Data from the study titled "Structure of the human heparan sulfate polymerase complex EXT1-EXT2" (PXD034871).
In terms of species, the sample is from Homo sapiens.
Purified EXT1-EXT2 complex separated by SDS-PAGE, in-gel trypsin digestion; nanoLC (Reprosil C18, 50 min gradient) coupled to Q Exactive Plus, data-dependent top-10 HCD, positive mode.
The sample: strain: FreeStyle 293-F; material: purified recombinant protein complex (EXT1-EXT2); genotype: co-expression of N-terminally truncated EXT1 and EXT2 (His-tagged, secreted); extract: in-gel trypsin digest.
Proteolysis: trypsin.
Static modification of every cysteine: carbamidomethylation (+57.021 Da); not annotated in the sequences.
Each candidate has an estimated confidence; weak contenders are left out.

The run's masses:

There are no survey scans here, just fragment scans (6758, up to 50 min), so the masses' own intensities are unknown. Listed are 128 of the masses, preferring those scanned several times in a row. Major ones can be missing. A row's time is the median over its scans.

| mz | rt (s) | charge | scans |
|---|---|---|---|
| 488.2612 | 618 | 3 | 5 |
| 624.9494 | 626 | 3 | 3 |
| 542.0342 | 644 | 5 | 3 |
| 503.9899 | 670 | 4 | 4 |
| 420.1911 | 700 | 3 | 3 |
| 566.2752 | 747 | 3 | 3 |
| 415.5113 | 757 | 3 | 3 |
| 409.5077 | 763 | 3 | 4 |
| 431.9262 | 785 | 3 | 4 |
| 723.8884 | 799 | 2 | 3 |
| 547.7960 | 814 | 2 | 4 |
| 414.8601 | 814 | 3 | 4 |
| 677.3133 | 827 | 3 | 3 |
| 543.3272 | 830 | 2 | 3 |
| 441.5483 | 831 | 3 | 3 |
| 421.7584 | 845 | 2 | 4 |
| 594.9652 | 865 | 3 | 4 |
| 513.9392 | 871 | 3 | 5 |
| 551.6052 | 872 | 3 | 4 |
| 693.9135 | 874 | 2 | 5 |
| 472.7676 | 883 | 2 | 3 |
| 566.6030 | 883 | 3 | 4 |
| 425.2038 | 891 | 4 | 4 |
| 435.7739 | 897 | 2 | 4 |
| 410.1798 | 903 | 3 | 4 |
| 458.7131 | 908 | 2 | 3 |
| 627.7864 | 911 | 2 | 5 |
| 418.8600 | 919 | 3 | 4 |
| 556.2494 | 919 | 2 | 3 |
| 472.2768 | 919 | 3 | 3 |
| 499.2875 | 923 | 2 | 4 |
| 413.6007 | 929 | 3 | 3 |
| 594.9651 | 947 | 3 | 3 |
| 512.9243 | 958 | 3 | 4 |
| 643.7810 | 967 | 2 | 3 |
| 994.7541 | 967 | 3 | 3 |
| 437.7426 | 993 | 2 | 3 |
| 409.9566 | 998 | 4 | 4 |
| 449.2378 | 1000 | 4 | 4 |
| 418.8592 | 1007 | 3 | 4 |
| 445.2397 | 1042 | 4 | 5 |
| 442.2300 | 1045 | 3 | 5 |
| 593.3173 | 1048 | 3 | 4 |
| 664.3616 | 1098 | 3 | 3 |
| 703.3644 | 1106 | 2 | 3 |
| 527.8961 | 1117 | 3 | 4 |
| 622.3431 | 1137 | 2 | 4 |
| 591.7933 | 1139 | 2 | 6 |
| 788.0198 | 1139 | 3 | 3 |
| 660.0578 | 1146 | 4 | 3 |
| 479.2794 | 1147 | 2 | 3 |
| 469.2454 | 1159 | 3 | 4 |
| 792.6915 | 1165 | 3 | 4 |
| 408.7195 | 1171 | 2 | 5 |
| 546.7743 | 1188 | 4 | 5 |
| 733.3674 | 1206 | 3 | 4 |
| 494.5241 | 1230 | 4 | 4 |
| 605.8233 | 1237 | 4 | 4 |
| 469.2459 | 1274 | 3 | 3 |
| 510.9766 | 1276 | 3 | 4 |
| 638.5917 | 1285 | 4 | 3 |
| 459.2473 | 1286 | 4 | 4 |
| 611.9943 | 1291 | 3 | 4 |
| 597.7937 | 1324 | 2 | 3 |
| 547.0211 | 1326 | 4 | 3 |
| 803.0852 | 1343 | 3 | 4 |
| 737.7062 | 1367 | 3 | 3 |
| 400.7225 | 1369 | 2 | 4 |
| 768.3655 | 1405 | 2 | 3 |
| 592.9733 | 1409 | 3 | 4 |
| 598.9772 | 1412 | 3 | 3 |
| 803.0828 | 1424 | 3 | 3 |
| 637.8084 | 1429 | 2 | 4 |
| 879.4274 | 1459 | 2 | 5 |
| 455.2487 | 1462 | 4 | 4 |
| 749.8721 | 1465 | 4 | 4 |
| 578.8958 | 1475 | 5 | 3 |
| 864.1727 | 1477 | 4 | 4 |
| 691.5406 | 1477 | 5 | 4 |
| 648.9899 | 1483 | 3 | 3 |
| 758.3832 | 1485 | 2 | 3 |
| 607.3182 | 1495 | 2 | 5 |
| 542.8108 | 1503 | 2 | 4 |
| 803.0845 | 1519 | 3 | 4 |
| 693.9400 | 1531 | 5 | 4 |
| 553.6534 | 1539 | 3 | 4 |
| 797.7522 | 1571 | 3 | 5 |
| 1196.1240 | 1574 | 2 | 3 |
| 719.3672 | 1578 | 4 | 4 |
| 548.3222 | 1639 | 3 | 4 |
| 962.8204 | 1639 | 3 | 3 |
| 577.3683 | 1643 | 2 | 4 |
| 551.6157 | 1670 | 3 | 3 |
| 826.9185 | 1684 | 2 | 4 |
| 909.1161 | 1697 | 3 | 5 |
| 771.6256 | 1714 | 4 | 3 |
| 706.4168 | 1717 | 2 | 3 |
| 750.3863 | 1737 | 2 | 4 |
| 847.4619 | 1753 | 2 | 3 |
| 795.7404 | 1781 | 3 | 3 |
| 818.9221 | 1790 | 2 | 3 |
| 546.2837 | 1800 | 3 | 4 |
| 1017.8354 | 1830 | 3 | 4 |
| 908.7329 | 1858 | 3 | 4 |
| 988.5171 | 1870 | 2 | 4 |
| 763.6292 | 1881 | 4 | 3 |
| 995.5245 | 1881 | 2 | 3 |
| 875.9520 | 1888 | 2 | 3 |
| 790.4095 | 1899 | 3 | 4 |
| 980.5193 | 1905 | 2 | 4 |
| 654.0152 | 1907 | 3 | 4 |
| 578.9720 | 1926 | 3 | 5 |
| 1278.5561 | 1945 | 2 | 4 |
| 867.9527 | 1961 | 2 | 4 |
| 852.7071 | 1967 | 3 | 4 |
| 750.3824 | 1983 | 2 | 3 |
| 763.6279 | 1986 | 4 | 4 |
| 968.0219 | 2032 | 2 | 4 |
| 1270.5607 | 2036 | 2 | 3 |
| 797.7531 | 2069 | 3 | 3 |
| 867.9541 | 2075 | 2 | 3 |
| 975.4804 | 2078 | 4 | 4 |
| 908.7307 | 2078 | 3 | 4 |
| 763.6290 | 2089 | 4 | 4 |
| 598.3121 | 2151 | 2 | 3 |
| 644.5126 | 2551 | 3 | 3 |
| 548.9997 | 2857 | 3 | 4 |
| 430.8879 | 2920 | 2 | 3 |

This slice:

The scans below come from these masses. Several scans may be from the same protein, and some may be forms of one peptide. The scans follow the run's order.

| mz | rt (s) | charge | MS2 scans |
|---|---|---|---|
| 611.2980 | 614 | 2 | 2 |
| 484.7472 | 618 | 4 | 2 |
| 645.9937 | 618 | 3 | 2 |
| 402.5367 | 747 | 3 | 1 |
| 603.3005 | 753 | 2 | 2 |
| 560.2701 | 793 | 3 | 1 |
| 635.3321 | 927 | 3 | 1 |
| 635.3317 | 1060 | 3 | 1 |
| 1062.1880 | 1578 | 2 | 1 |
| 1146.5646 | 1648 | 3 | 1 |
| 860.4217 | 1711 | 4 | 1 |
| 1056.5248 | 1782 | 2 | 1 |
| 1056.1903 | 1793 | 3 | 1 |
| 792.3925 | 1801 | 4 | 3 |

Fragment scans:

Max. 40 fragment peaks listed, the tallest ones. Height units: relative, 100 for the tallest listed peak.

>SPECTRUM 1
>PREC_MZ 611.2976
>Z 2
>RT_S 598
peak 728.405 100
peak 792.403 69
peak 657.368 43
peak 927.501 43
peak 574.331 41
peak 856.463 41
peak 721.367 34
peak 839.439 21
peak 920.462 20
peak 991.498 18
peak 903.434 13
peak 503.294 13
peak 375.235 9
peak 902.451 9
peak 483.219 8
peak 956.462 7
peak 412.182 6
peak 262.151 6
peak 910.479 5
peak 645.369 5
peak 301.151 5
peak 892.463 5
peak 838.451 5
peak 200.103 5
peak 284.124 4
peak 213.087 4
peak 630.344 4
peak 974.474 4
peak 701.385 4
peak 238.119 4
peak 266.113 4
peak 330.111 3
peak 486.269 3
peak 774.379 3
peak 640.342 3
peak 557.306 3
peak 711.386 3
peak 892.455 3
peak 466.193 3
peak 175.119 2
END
Candidate peptides:
- ETAQAM[+15.9949]AQLSR, probability 99%
Protein: Exostosin-2 (EXT2, Q93063)
Peak identities:
175.119 → y1
200.103 → int AQ
213.087 → b2-H2O
262.151 → y2
284.124 → b3-H2O
301.151 → int TAQ
375.235 → y3
412.182 → b4-H2O
483.219 → b5-H2O
486.269 → y4-NH3
503.294 → y4
557.306 → y5-NH3
574.331 → y5
657.368 → y6-CH4SO
721.367 → y6
728.405 → y7-CH4SO
792.403 → y7
856.463 → y8-CH4SO
902.451 → y8-H2O
903.434 → y8-NH3
920.462 → y8
927.501 → y9-CH4SO
974.474 → y9-NH3
991.498 → y9

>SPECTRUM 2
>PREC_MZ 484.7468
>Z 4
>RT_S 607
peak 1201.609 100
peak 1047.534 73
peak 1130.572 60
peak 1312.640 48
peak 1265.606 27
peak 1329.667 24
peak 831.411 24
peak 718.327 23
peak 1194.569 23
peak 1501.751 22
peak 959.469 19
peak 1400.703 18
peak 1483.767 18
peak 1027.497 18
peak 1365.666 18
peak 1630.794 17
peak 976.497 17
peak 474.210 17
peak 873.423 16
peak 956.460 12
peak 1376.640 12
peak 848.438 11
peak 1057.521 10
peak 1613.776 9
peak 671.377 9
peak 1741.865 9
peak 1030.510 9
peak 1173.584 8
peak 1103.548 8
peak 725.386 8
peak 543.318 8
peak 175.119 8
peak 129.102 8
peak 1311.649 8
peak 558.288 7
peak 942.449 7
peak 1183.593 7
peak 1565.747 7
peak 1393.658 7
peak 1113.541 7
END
Candidate peptides:
- IKETAQAM[+15.9949]AQLSRW[+15.9949]DR, probability 70%
Protein: Exostosin-2 (EXT2, Q93063), if the peptide is right
Peak identities:
175.119 → y1
474.210 → y3-H2O
543.318 → b5
671.377 → b6
718.327 → y5-NH3
725.386 → b7-NH3
831.411 → y6-NH3
848.438 → y6
959.469 → y7-NH3
976.497 → y7
1030.510 → y8-NH3
1047.534 → y8
1130.572 → y9-CH4SO
1194.569 → y9
1201.609 → y10-CH4SO
1265.606 → y10
1329.667 → y11-CH4SO
1376.640 → y11-NH3
1393.658 → y11
1400.703 → y12-CH4SO
1501.751 → y13-CH4SO
1565.747 → y13
1630.794 → y14-CH4SO

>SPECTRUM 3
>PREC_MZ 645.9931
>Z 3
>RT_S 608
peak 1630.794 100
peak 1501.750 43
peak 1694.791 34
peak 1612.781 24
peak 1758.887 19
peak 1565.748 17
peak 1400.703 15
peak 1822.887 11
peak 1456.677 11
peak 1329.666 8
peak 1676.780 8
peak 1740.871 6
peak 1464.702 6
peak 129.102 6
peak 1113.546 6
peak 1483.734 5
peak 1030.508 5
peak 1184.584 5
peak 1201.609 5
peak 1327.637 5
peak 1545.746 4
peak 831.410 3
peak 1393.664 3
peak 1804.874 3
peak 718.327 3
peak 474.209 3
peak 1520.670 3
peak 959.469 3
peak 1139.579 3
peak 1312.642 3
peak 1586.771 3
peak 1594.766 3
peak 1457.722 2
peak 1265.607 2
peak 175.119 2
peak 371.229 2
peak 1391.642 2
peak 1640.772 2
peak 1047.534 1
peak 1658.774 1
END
Candidate peptides:
- IKETAQAM[+15.9949]AQLSRW[+15.9949]DR, probability 70%
Protein: Exostosin-2 (EXT2, Q93063), if the peptide is right
Peak identities:
175.119 → y1
371.229 → b3
474.209 → y3-H2O
718.327 → y5-NH3
831.410 → y6-NH3
959.469 → y7-NH3
1030.508 → y8-NH3
1047.534 → y8
1201.609 → y10-CH4SO
1265.607 → y10
1329.666 → y11-CH4SO
1393.664 → y11
1400.703 → y12-CH4SO
1464.702 → y12
1501.750 → y13-CH4SO
1565.748 → y13
1630.794 → y14-CH4SO
1676.780 → y14-H2O
1694.791 → y14
1758.887 → y15-CH4SO
1804.874 → y15-H2O
1822.887 → y15

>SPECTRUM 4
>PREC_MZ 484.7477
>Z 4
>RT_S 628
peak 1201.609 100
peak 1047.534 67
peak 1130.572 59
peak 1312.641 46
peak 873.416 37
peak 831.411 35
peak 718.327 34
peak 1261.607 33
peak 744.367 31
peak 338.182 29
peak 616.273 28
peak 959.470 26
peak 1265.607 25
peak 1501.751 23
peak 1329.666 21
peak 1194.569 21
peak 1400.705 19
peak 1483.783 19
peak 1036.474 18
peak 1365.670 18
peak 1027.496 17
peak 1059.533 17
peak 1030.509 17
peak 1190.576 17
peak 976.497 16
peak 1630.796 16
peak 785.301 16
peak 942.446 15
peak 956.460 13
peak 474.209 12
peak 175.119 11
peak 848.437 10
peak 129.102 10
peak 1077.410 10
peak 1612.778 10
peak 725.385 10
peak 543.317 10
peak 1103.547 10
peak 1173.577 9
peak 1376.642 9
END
Candidate peptides:
- IKETAQAM[+15.9949]AQLSRW[+15.9949]DR, probability 70%
Protein: Exostosin-2 (EXT2, Q93063), if the peptide is right
Peak identities:
175.119 → y1
474.209 → y3-H2O
543.317 → b5
718.327 → y5-NH3
725.385 → b7-NH3
831.411 → y6-NH3
848.437 → y6
959.470 → y7-NH3
976.497 → y7
1030.509 → y8-NH3
1047.534 → y8
1130.572 → y9-CH4SO
1194.569 → y9
1201.609 → y10-CH4SO
1265.607 → y10
1329.666 → y11-CH4SO
1376.642 → y11-NH3
1400.705 → y12-CH4SO
1501.751 → y13-CH4SO
1630.796 → y14-CH4SO

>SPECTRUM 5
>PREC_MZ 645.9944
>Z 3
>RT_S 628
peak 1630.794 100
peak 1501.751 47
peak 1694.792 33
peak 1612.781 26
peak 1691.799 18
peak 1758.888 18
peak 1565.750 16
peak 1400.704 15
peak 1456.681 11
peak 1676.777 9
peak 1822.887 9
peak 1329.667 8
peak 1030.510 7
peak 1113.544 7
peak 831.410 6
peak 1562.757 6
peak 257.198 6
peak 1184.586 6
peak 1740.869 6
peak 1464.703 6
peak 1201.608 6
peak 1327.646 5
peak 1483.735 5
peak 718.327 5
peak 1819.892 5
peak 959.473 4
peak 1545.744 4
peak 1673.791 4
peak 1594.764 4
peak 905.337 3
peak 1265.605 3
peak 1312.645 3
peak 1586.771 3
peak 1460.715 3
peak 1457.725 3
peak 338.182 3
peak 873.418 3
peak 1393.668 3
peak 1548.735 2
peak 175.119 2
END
Candidate peptides:
- IKETAQAM[+15.9949]AQLSRW[+15.9949]DR, probability 70%
Protein: Exostosin-2 (EXT2, Q93063), if the peptide is right
Peak identities:
175.119 → y1
718.327 → y5-NH3
831.410 → y6-NH3
959.473 → y7-NH3
1030.510 → y8-NH3
1201.608 → y10-CH4SO
1265.605 → y10
1329.667 → y11-CH4SO
1393.668 → y11
1400.704 → y12-CH4SO
1464.703 → y12
1501.751 → y13-CH4SO
1548.735 → y13-NH3
1565.750 → y13
1630.794 → y14-CH4SO
1676.777 → y14-H2O
1694.792 → y14
1758.888 → y15-CH4SO
1822.887 → y15

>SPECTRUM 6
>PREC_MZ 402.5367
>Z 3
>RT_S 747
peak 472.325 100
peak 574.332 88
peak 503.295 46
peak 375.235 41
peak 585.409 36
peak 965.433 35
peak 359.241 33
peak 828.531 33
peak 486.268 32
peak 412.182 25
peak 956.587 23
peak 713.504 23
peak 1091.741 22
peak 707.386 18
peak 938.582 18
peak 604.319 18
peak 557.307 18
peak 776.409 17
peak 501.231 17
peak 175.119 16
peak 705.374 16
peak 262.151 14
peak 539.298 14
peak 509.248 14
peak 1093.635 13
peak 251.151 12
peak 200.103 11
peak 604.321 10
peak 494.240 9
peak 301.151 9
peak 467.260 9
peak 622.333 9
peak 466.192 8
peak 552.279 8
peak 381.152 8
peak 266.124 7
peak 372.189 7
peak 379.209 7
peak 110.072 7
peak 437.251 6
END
Compared with scan 1, this peptide measures about 15.99 Da lighter. Recurring here: scan 1's y1, y2, y3, y4 and y5. Shifted by that mass: scan 1's y6 to 705.374, y7 to 776.409.
Candidate peptides:
- ETAQAMAQLSR, probability 99%
Protein: Exostosin-2 (EXT2, Q93063)
Peak identities:
175.119 → y1
262.151 → y2
301.151 → int TAQ
372.189 → int TAQA
375.235 → y3
412.182 → b4-H2O
486.268 → y4-NH3
501.231 → b5
503.295 → y4
557.307 → y5-NH3
574.332 → y5
705.374 → y6
776.409 → y7

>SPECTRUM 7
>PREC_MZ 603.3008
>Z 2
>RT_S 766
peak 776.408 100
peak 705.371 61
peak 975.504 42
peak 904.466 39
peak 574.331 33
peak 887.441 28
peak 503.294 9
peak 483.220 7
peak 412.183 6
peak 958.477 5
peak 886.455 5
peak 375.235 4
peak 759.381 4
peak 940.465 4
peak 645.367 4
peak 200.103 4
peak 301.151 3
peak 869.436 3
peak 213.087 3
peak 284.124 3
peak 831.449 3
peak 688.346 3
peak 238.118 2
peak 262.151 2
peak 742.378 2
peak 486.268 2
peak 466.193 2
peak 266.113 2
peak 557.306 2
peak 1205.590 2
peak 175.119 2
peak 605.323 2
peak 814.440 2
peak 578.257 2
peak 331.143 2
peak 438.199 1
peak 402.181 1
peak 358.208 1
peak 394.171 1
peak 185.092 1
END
Same neutral mass as scan 6, at another charge and at about the same time. Shared peaks include scan 6's y1, y2, y3, y4, y5, y6 and y7.
Candidate peptides:
- ETAQAMAQLSR, probability 99%
Protein: Exostosin-2 (EXT2, Q93063)
Peak identities:
175.119 → y1
200.103 → int AQ
213.087 → b2-H2O
262.151 → y2
284.124 → b3-H2O
301.151 → int TAQ
331.143 → int QAM
358.208 → y3-NH3
375.235 → y3
402.181 → int AQAM
412.183 → b4-H2O
483.220 → b5-H2O
486.268 → y4-NH3
503.294 → y4
557.306 → y5-NH3
574.331 → y5
688.346 → y6-NH3
705.371 → y6
759.381 → y7-NH3
776.408 → y7
886.455 → y8-H2O
887.441 → y8-NH3
904.466 → y8
958.477 → y9-NH3
975.504 → y9
1205.590 → p

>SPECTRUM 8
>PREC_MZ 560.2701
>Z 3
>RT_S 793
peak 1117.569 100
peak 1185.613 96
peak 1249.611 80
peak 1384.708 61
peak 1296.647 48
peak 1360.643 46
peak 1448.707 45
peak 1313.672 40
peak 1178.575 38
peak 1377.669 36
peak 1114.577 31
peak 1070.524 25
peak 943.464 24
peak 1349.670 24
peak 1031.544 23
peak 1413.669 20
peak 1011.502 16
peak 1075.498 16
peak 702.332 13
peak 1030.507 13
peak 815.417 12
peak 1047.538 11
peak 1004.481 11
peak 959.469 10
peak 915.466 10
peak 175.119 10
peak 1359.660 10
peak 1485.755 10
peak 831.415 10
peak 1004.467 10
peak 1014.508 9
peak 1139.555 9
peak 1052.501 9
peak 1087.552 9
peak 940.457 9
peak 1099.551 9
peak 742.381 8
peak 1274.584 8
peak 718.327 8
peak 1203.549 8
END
Compared with scan 1, this peptide measures about 457.21 Da heavier. The peaks in common include scan 1's y1. Shifted by that mass: that scan's y5 to 1031.544 (y8 here), y6 to 1178.575 (y9 here), y7 to 1249.611 (y10 here), y8 to 1377.669 (y11 here), y9 to 1448.707 (y12 here).
Candidate peptides:
- ETAQAM[+15.9949]AQLSRWDR, probability 85%
Protein: Exostosin-2 (EXT2, Q93063)
Peak identities:
175.119 → y1
702.332 → y5-NH3
815.417 → y6-NH3
1014.508 → y8-NH3
1031.544 → y8
1114.577 → y9-CH4SO
1178.575 → y9
1185.613 → y10-CH4SO
1249.611 → y10
1313.672 → y11-CH4SO
1359.660 → y11-H2O
1360.643 → y11-NH3
1377.669 → y11
1384.708 → y12-CH4SO
1448.707 → y12
1485.755 → y13-CH4SO

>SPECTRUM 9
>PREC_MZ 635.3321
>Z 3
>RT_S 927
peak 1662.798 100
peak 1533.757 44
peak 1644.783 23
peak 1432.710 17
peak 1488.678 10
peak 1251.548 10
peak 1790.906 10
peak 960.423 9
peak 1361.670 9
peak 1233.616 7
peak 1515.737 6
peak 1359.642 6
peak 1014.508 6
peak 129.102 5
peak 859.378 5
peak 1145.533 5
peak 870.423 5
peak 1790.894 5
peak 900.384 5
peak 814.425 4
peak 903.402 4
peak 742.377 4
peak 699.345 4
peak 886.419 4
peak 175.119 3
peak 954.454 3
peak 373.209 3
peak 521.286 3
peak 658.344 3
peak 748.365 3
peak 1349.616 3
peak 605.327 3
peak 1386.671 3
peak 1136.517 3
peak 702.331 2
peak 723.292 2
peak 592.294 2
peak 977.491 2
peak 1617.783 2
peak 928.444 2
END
Candidate peptides:
- IKETAQAMAQLSRWDR, probability 90%
Protein: Exostosin-2 (EXT2, Q93063)
Peak identities:
175.119 → y1
702.331 → y5-NH3
814.425 → y6-H2O
1014.508 → y8-NH3
1233.616 → y10
1361.670 → y11
1432.710 → y12
1515.737 → y13-H2O
1533.757 → y13
1644.783 → y14-H2O
1662.798 → y14
1790.894 → y15

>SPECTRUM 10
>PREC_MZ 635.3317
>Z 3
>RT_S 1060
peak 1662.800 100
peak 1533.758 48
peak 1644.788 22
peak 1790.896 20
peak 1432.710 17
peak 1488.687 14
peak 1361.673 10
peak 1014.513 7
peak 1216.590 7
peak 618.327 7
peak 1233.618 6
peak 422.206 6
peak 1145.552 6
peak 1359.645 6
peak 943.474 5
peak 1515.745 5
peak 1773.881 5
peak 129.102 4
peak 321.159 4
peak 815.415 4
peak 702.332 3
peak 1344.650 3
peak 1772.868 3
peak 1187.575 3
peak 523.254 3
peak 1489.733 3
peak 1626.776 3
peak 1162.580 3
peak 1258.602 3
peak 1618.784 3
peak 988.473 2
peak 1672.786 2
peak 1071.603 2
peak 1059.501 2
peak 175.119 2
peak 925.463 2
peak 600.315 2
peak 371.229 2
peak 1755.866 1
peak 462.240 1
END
Same precursor as scan 9, but 2 min later. Shared peaks include scan 9's y1, y10, y11, y12, y13, y14 and y15.
Candidate peptides:
- IKETAQAMAQLSRWDR, probability 99%
Protein: Exostosin-2 (EXT2, Q93063)
Peak identities:
175.119 → y1
371.229 → b3
702.332 → y5-NH3
815.415 → y6-NH3
943.474 → y7-NH3
1014.513 → y8-NH3
1145.552 → y9-NH3
1162.580 → y9
1216.590 → y10-NH3
1233.618 → y10
1344.650 → y11-NH3
1361.673 → y11
1432.710 → y12
1515.745 → y13-H2O
1533.758 → y13
1644.788 → y14-H2O
1662.800 → y14
1773.881 → y15-NH3
1790.896 → y15

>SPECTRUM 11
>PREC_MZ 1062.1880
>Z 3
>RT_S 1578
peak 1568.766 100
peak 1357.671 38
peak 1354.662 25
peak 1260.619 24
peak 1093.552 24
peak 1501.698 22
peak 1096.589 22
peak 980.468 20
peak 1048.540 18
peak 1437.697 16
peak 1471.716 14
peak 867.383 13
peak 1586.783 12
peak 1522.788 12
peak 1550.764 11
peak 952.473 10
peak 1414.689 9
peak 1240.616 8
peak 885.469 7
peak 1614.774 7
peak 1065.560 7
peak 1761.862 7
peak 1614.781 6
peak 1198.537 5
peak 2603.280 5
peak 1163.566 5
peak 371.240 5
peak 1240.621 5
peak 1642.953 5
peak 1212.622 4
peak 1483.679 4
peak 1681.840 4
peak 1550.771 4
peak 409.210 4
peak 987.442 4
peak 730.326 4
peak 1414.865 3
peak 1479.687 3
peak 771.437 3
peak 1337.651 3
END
Candidate peptides:
- WDRGTNHLLFNM[+15.9949]LPGGPPDYNTALDVPR as its M+2 isotope, probability 99%
Protein: Exostosin-2 (EXT2, Q93063)
Peak identities:
371.240 → y3
730.326 → b6
771.437 → y7
867.383 → b7
885.469 → y8
952.473 → a8
980.468 → b8
1048.540 → y9
1065.560 → a9
1093.552 → b9
1163.566 → y10
1212.622 → a10
1240.621 → b10
1260.619 → y11
1354.662 → b11
1357.671 → y12
1414.689 → y13
1437.697 → b12-CH4SO
1471.716 → y14
1483.679 → b12-H2O
1501.698 → b12
1550.764 → y15-H2O
1568.766 → y15
1586.783 → a13
1614.781 → b13
1681.840 → y16

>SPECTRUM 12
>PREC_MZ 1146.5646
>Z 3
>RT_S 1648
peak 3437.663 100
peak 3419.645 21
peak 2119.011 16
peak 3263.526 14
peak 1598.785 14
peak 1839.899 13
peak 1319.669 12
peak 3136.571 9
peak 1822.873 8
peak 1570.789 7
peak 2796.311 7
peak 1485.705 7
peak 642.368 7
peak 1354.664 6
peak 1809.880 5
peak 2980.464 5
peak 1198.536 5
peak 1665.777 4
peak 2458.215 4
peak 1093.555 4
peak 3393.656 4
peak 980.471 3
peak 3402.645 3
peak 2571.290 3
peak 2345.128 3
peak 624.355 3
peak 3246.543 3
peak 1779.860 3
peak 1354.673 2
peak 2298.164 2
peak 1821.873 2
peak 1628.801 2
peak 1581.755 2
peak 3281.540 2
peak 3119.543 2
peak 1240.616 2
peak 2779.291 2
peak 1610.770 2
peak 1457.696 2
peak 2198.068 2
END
Candidate peptides:
- WDRGTNHLLFNMLPGGPPDYNTALDVPRDR, probability 90%
Protein: Exostosin-2 (EXT2, Q93063)
Peak identities:
624.355 → y5-H2O
642.368 → y5
980.471 → b8
1093.555 → b9
1240.616 → b10
1319.669 → y11
1354.664 → b11
1354.673 → y24(2+)
1485.705 → b12
1570.789 → a13
1581.755 → b13-NH3
1598.785 → b13
1628.801 → y14
1809.880 → b16
1821.873 → y17-H2O
1822.873 → y17-NH3
1839.899 → y17
2119.011 → b19
2198.068 → y20
2345.128 → y21
2458.215 → y22
2571.290 → y23
2779.291 → b25-NH3
2796.311 → b25
2980.464 → y27
3119.543 → y28-NH3
3136.571 → y28
3246.543 → b29-NH3
3437.663 → p

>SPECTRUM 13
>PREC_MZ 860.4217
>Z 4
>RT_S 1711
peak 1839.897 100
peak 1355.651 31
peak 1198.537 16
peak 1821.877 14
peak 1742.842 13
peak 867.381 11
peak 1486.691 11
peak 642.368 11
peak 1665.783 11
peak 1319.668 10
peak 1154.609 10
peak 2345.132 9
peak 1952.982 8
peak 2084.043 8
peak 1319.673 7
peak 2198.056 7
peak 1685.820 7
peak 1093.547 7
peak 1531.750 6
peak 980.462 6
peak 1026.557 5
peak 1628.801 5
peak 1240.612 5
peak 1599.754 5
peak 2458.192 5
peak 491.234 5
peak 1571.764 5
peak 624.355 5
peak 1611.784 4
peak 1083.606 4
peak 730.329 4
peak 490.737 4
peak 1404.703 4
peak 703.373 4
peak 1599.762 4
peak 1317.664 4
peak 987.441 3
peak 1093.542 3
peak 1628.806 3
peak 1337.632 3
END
Compared with scan 12, the neutral mass is about 0.99 Da heavier. The peaks in common include scan 12's b8, b9, b10, y5, y11, y14 and y17. Moved by the same mass: scan 12's b11 to 1355.651, b12 to 1486.691, b13 to 1599.762.
Candidate peptides:
- WDRGTNHLLFN[+0.9840]MLPGGPPDYNTALDVPRDR, probability 90%
Protein: Exostosin-2 (EXT2, Q93063)
Peak identities:
490.737 → b8(2+)
624.355 → y5-H2O
642.368 → y5
730.329 → b6
867.381 → b7
980.462 → b8
1093.547 → b9
1240.612 → b10
1319.668 → y11
1337.632 → b11-H2O
1355.651 → b11
1486.691 → b12
1531.750 → y13
1599.762 → b13
1611.784 → y14-NH3
1628.801 → y14
1685.820 → y15
1742.842 → y16
1821.877 → y17-H2O
1839.897 → y17
1952.982 → y18
2084.043 → y19

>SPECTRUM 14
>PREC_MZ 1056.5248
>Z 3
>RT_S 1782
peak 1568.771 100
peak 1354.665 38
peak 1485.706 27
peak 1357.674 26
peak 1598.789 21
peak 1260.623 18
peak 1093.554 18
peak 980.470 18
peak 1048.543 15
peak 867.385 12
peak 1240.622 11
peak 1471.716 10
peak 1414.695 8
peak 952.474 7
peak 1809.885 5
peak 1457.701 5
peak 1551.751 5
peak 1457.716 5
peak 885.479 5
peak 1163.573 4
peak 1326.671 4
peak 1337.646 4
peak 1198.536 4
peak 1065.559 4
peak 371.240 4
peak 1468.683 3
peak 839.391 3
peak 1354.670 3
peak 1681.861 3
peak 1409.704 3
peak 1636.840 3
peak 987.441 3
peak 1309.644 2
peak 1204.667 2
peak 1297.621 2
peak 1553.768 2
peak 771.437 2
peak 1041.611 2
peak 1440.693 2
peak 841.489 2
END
Candidate peptides:
- WDRGTNHLLFNMLPGGPPDYNTALDVPR as its M+1 isotope, probability 99%
Protein: Exostosin-2 (EXT2, Q93063)
Peak identities:
371.240 → y3
771.437 → y7
839.391 → a7
867.385 → b7
885.479 → y8
952.474 → a8
980.470 → b8
1048.543 → y9
1065.559 → a9
1093.554 → b9
1163.573 → y10
1240.622 → b10
1260.623 → y11
1326.671 → y24(2+)
1337.646 → b11-NH3
1354.665 → b11
1357.674 → y12
1414.695 → y13
1457.716 → a12
1468.683 → b12-NH3
1471.716 → y14
1485.706 → b12
1551.751 → y15-NH3
1568.771 → y15
1598.789 → b13
1681.861 → y16
1809.885 → b16

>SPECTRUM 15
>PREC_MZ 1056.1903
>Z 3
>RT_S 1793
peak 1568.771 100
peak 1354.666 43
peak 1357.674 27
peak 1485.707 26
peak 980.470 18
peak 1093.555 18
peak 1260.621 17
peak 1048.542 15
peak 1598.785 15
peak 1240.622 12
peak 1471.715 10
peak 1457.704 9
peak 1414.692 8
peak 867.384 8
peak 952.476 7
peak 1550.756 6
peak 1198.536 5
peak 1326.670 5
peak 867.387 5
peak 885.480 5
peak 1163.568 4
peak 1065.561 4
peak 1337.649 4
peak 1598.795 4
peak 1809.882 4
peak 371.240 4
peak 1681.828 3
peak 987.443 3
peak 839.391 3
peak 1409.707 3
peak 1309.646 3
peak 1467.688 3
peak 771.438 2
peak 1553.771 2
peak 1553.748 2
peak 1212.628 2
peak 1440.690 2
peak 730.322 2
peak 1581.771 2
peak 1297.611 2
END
Compared with scan 12, the neutral mass is about 271.12 Da lighter. The peaks in common include scan 12's b8, b9, b10, b11, b12, b13 and b16. Moved by the same mass: that scan's y5 to 371.240 (y3 here), y11 to 1048.542 (y9 here), y14 to 1357.674 (y12 here), y17 to 1568.771 (y15 here).
Candidate peptides:
- WDRGTNHLLFNMLPGGPPDYNTALDVPR, probability 99%
Protein: Exostosin-2 (EXT2, Q93063)
Peak identities:
371.240 → y3
730.322 → b6
771.438 → y7
839.391 → a7
867.387 → b7
885.480 → y8
952.476 → a8
980.470 → b8
1048.542 → y9
1065.561 → a9
1093.555 → b9
1163.568 → y10
1212.628 → a10
1240.622 → b10
1260.621 → y11
1326.670 → y24(2+)
1337.649 → b11-NH3
1354.666 → b11
1357.674 → y12
1414.692 → y13
1457.704 → a12
1467.688 → b12-H2O
1471.715 → y14
1485.707 → b12
1550.756 → y15-H2O
1568.771 → y15
1581.771 → b13-NH3
1598.785 → b13
1809.882 → b16

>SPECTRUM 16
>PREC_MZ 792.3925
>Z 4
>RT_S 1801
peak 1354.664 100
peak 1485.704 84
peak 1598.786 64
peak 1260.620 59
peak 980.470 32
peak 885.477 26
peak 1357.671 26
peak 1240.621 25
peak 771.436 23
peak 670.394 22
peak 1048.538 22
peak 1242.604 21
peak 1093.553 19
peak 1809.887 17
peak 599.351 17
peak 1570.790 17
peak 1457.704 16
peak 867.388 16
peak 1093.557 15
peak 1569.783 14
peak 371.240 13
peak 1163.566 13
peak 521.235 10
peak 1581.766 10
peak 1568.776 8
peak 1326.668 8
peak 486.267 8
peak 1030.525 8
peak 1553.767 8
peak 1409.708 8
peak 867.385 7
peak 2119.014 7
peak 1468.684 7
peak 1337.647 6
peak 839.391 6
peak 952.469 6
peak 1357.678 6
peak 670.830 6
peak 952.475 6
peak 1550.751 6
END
Same neutral mass as scan 15, at another charge and at about the same time. Recurring here: that scan's y7, y8, y9, y10, y11, y12, y15 and y24(2+).
Candidate peptides:
- WDRGTNHLLFNMLPGGPPDYNTALDVPR, probability 99%
Protein: Exostosin-2 (EXT2, Q93063)
Peak identities:
371.240 → y3
486.267 → y4
521.235 → int PGGPPD
599.351 → y5
670.394 → y6
670.830 → y12-NH3(2+)
771.436 → y7
839.391 → a7
867.385 → b7
885.477 → y8
952.475 → a8
980.470 → b8
1030.525 → y9-H2O
1048.538 → y9
1093.553 → b9
1163.566 → y10
1240.621 → b10
1242.604 → y11-H2O
1260.620 → y11
1326.668 → y24(2+)
1337.647 → b11-NH3
1354.664 → b11
1357.678 → y12
1457.704 → a12
1468.684 → b12-NH3
1485.704 → b12
1550.751 → y15-H2O
1568.776 → y15
1569.783 → y15+i
1570.790 → a13
1581.766 → b13-NH3
1598.786 → b13
1809.887 → b16
2119.014 → b19

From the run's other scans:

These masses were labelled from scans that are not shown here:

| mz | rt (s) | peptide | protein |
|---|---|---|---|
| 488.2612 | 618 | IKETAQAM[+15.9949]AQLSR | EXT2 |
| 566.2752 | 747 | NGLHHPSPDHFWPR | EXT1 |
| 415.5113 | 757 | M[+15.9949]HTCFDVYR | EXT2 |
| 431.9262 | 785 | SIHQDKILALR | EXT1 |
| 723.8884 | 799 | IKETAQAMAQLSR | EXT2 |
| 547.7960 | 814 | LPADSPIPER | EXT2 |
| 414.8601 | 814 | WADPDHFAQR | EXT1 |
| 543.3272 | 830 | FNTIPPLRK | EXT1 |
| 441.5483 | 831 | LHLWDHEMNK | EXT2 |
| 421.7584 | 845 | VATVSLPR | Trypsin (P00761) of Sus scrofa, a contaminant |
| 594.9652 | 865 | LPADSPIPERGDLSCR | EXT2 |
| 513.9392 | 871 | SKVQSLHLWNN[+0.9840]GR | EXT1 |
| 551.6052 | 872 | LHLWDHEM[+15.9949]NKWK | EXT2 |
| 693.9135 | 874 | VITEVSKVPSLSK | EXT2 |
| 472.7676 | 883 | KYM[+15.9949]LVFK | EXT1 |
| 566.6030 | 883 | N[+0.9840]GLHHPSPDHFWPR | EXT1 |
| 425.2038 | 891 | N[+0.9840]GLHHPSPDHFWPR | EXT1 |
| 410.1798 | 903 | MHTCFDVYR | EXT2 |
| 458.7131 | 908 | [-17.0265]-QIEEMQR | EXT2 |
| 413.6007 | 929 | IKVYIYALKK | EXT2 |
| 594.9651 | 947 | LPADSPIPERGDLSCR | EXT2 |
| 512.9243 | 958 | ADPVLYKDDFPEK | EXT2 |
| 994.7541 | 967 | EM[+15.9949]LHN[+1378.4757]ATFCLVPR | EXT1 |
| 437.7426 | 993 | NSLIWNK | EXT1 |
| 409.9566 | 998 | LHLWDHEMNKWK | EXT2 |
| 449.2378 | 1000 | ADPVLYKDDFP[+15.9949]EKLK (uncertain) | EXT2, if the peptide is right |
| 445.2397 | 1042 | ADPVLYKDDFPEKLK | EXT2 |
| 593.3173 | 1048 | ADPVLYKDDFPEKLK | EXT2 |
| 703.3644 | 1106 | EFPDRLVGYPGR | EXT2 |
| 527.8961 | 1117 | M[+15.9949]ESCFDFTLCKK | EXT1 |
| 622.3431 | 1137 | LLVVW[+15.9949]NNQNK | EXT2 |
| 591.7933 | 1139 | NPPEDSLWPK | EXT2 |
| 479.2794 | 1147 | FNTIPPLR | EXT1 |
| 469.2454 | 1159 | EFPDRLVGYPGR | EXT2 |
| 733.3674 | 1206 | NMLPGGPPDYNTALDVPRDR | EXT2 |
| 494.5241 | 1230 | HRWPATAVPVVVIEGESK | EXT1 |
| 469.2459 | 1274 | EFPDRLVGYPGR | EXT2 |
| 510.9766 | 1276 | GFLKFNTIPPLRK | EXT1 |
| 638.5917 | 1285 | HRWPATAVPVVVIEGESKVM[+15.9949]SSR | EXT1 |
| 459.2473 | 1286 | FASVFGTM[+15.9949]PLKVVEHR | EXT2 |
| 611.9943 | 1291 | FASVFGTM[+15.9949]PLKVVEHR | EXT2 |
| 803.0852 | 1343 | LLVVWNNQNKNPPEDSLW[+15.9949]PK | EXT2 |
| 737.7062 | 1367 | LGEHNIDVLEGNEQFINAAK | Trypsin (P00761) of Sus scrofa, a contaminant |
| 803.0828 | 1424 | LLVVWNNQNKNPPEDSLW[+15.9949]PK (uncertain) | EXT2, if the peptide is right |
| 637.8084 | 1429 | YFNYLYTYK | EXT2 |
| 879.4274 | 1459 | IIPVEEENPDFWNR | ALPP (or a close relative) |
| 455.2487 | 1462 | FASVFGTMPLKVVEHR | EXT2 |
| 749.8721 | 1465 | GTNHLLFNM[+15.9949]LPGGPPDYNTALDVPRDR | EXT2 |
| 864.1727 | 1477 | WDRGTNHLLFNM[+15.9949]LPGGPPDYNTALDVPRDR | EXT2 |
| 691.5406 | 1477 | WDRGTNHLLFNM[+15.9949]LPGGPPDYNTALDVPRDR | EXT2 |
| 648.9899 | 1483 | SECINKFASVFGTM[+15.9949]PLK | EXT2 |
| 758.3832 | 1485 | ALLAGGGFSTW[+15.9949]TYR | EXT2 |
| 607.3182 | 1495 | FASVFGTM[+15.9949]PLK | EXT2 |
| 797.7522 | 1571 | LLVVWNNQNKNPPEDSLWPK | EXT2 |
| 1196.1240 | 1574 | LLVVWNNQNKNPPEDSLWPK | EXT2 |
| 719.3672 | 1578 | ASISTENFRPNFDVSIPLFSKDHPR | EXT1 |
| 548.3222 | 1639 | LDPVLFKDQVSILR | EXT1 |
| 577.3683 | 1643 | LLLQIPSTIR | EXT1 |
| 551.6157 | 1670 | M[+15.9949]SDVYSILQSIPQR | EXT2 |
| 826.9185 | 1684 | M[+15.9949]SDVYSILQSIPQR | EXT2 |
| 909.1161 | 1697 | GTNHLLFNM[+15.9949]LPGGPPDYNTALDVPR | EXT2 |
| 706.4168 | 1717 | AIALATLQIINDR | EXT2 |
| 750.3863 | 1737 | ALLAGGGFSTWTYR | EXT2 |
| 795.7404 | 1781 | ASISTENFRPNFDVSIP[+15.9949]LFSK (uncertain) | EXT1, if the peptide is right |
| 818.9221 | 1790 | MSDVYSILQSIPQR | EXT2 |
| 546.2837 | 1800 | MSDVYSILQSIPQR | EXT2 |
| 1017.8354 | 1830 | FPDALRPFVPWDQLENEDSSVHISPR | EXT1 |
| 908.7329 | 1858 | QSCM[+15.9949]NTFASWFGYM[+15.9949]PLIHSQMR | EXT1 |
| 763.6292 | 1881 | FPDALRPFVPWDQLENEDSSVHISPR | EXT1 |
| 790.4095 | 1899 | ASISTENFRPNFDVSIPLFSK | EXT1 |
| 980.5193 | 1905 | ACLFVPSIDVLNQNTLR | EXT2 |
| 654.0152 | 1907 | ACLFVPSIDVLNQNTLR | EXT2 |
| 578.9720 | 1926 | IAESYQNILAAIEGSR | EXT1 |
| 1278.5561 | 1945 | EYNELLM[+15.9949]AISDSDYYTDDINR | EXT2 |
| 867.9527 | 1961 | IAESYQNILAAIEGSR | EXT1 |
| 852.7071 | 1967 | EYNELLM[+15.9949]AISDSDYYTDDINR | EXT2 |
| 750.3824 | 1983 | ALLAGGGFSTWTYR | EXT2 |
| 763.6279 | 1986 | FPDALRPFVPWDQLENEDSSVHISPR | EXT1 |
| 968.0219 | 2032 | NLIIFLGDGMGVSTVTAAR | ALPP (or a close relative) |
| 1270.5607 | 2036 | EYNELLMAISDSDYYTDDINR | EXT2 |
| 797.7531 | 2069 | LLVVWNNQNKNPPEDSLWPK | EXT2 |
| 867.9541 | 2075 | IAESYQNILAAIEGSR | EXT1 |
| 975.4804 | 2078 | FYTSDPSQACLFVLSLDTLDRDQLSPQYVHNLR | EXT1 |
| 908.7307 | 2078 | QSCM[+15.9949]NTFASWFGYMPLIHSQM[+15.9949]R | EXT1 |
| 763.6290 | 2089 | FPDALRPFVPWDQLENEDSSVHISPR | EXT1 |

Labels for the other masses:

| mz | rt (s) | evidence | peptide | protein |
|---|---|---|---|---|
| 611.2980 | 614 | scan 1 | ETAQAM[+15.9949]AQLSR | EXT2 |
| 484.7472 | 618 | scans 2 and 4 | IKETAQAM[+15.9949]AQLSRW[+15.9949]DR (uncertain) | EXT2, if the peptide is right |
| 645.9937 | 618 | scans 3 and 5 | IKETAQAM[+15.9949]AQLSRW[+15.9949]DR (uncertain) | EXT2, if the peptide is right |
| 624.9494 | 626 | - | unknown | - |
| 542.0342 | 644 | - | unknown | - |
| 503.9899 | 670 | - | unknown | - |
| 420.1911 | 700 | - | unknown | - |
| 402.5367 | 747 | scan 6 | ETAQAMAQLSR | EXT2 |
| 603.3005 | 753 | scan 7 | ETAQAMAQLSR | EXT2 |
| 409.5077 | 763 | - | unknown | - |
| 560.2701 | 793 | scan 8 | ETAQAM[+15.9949]AQLSRWDR | EXT2 |
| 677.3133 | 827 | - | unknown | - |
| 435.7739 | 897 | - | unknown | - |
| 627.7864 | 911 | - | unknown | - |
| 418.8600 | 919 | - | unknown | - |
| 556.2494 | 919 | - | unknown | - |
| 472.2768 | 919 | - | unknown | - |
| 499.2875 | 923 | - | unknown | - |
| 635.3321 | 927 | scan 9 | IKETAQAMAQLSRWDR | EXT2 |
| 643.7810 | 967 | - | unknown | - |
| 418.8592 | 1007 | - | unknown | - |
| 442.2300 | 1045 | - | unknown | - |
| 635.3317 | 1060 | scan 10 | IKETAQAMAQLSRWDR | EXT2 |
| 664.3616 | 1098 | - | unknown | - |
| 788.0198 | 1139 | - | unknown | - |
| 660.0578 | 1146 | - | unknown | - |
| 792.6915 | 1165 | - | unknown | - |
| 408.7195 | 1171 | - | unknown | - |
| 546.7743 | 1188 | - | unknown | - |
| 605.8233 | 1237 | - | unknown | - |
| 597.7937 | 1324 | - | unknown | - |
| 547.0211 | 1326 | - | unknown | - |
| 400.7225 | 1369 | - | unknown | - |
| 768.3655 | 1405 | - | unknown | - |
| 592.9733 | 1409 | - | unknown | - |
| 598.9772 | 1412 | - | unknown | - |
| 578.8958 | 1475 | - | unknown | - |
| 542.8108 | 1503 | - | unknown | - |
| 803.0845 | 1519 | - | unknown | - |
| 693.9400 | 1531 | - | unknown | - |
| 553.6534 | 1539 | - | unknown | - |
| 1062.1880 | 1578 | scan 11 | WDRGTNHLLFNM[+15.9949]LPGGPPDYNTALDVPR as its M+2 isotope | EXT2 |
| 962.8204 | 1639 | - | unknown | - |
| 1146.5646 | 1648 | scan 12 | WDRGTNHLLFNMLPGGPPDYNTALDVPRDR | EXT2 |
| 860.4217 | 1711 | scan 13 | WDRGTNHLLFN[+0.9840]MLPGGPPDYNTALDVPRDR | EXT2 |
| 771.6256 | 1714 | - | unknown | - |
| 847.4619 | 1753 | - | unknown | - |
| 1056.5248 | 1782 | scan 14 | WDRGTNHLLFNMLPGGPPDYNTALDVPR as its M+1 isotope | EXT2 |
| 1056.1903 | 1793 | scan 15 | WDRGTNHLLFNMLPGGPPDYNTALDVPR | EXT2 |
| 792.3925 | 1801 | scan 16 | WDRGTNHLLFNMLPGGPPDYNTALDVPR | EXT2 |
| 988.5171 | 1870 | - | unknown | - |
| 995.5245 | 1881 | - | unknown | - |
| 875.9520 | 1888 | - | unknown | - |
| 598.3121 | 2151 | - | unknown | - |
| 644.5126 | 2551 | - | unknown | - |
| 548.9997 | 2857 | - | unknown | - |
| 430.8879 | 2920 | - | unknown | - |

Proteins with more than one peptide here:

- Scans 1, 6, 7, 8, 9, 10, 11, 12, 13, 14, 15 and 16: 5 peptides of Exostosin-2 (EXT2, Q93063). These scans cover residues 167-209 of its 718 residues. Scans 2, 3, 4 and 5 may belong here too.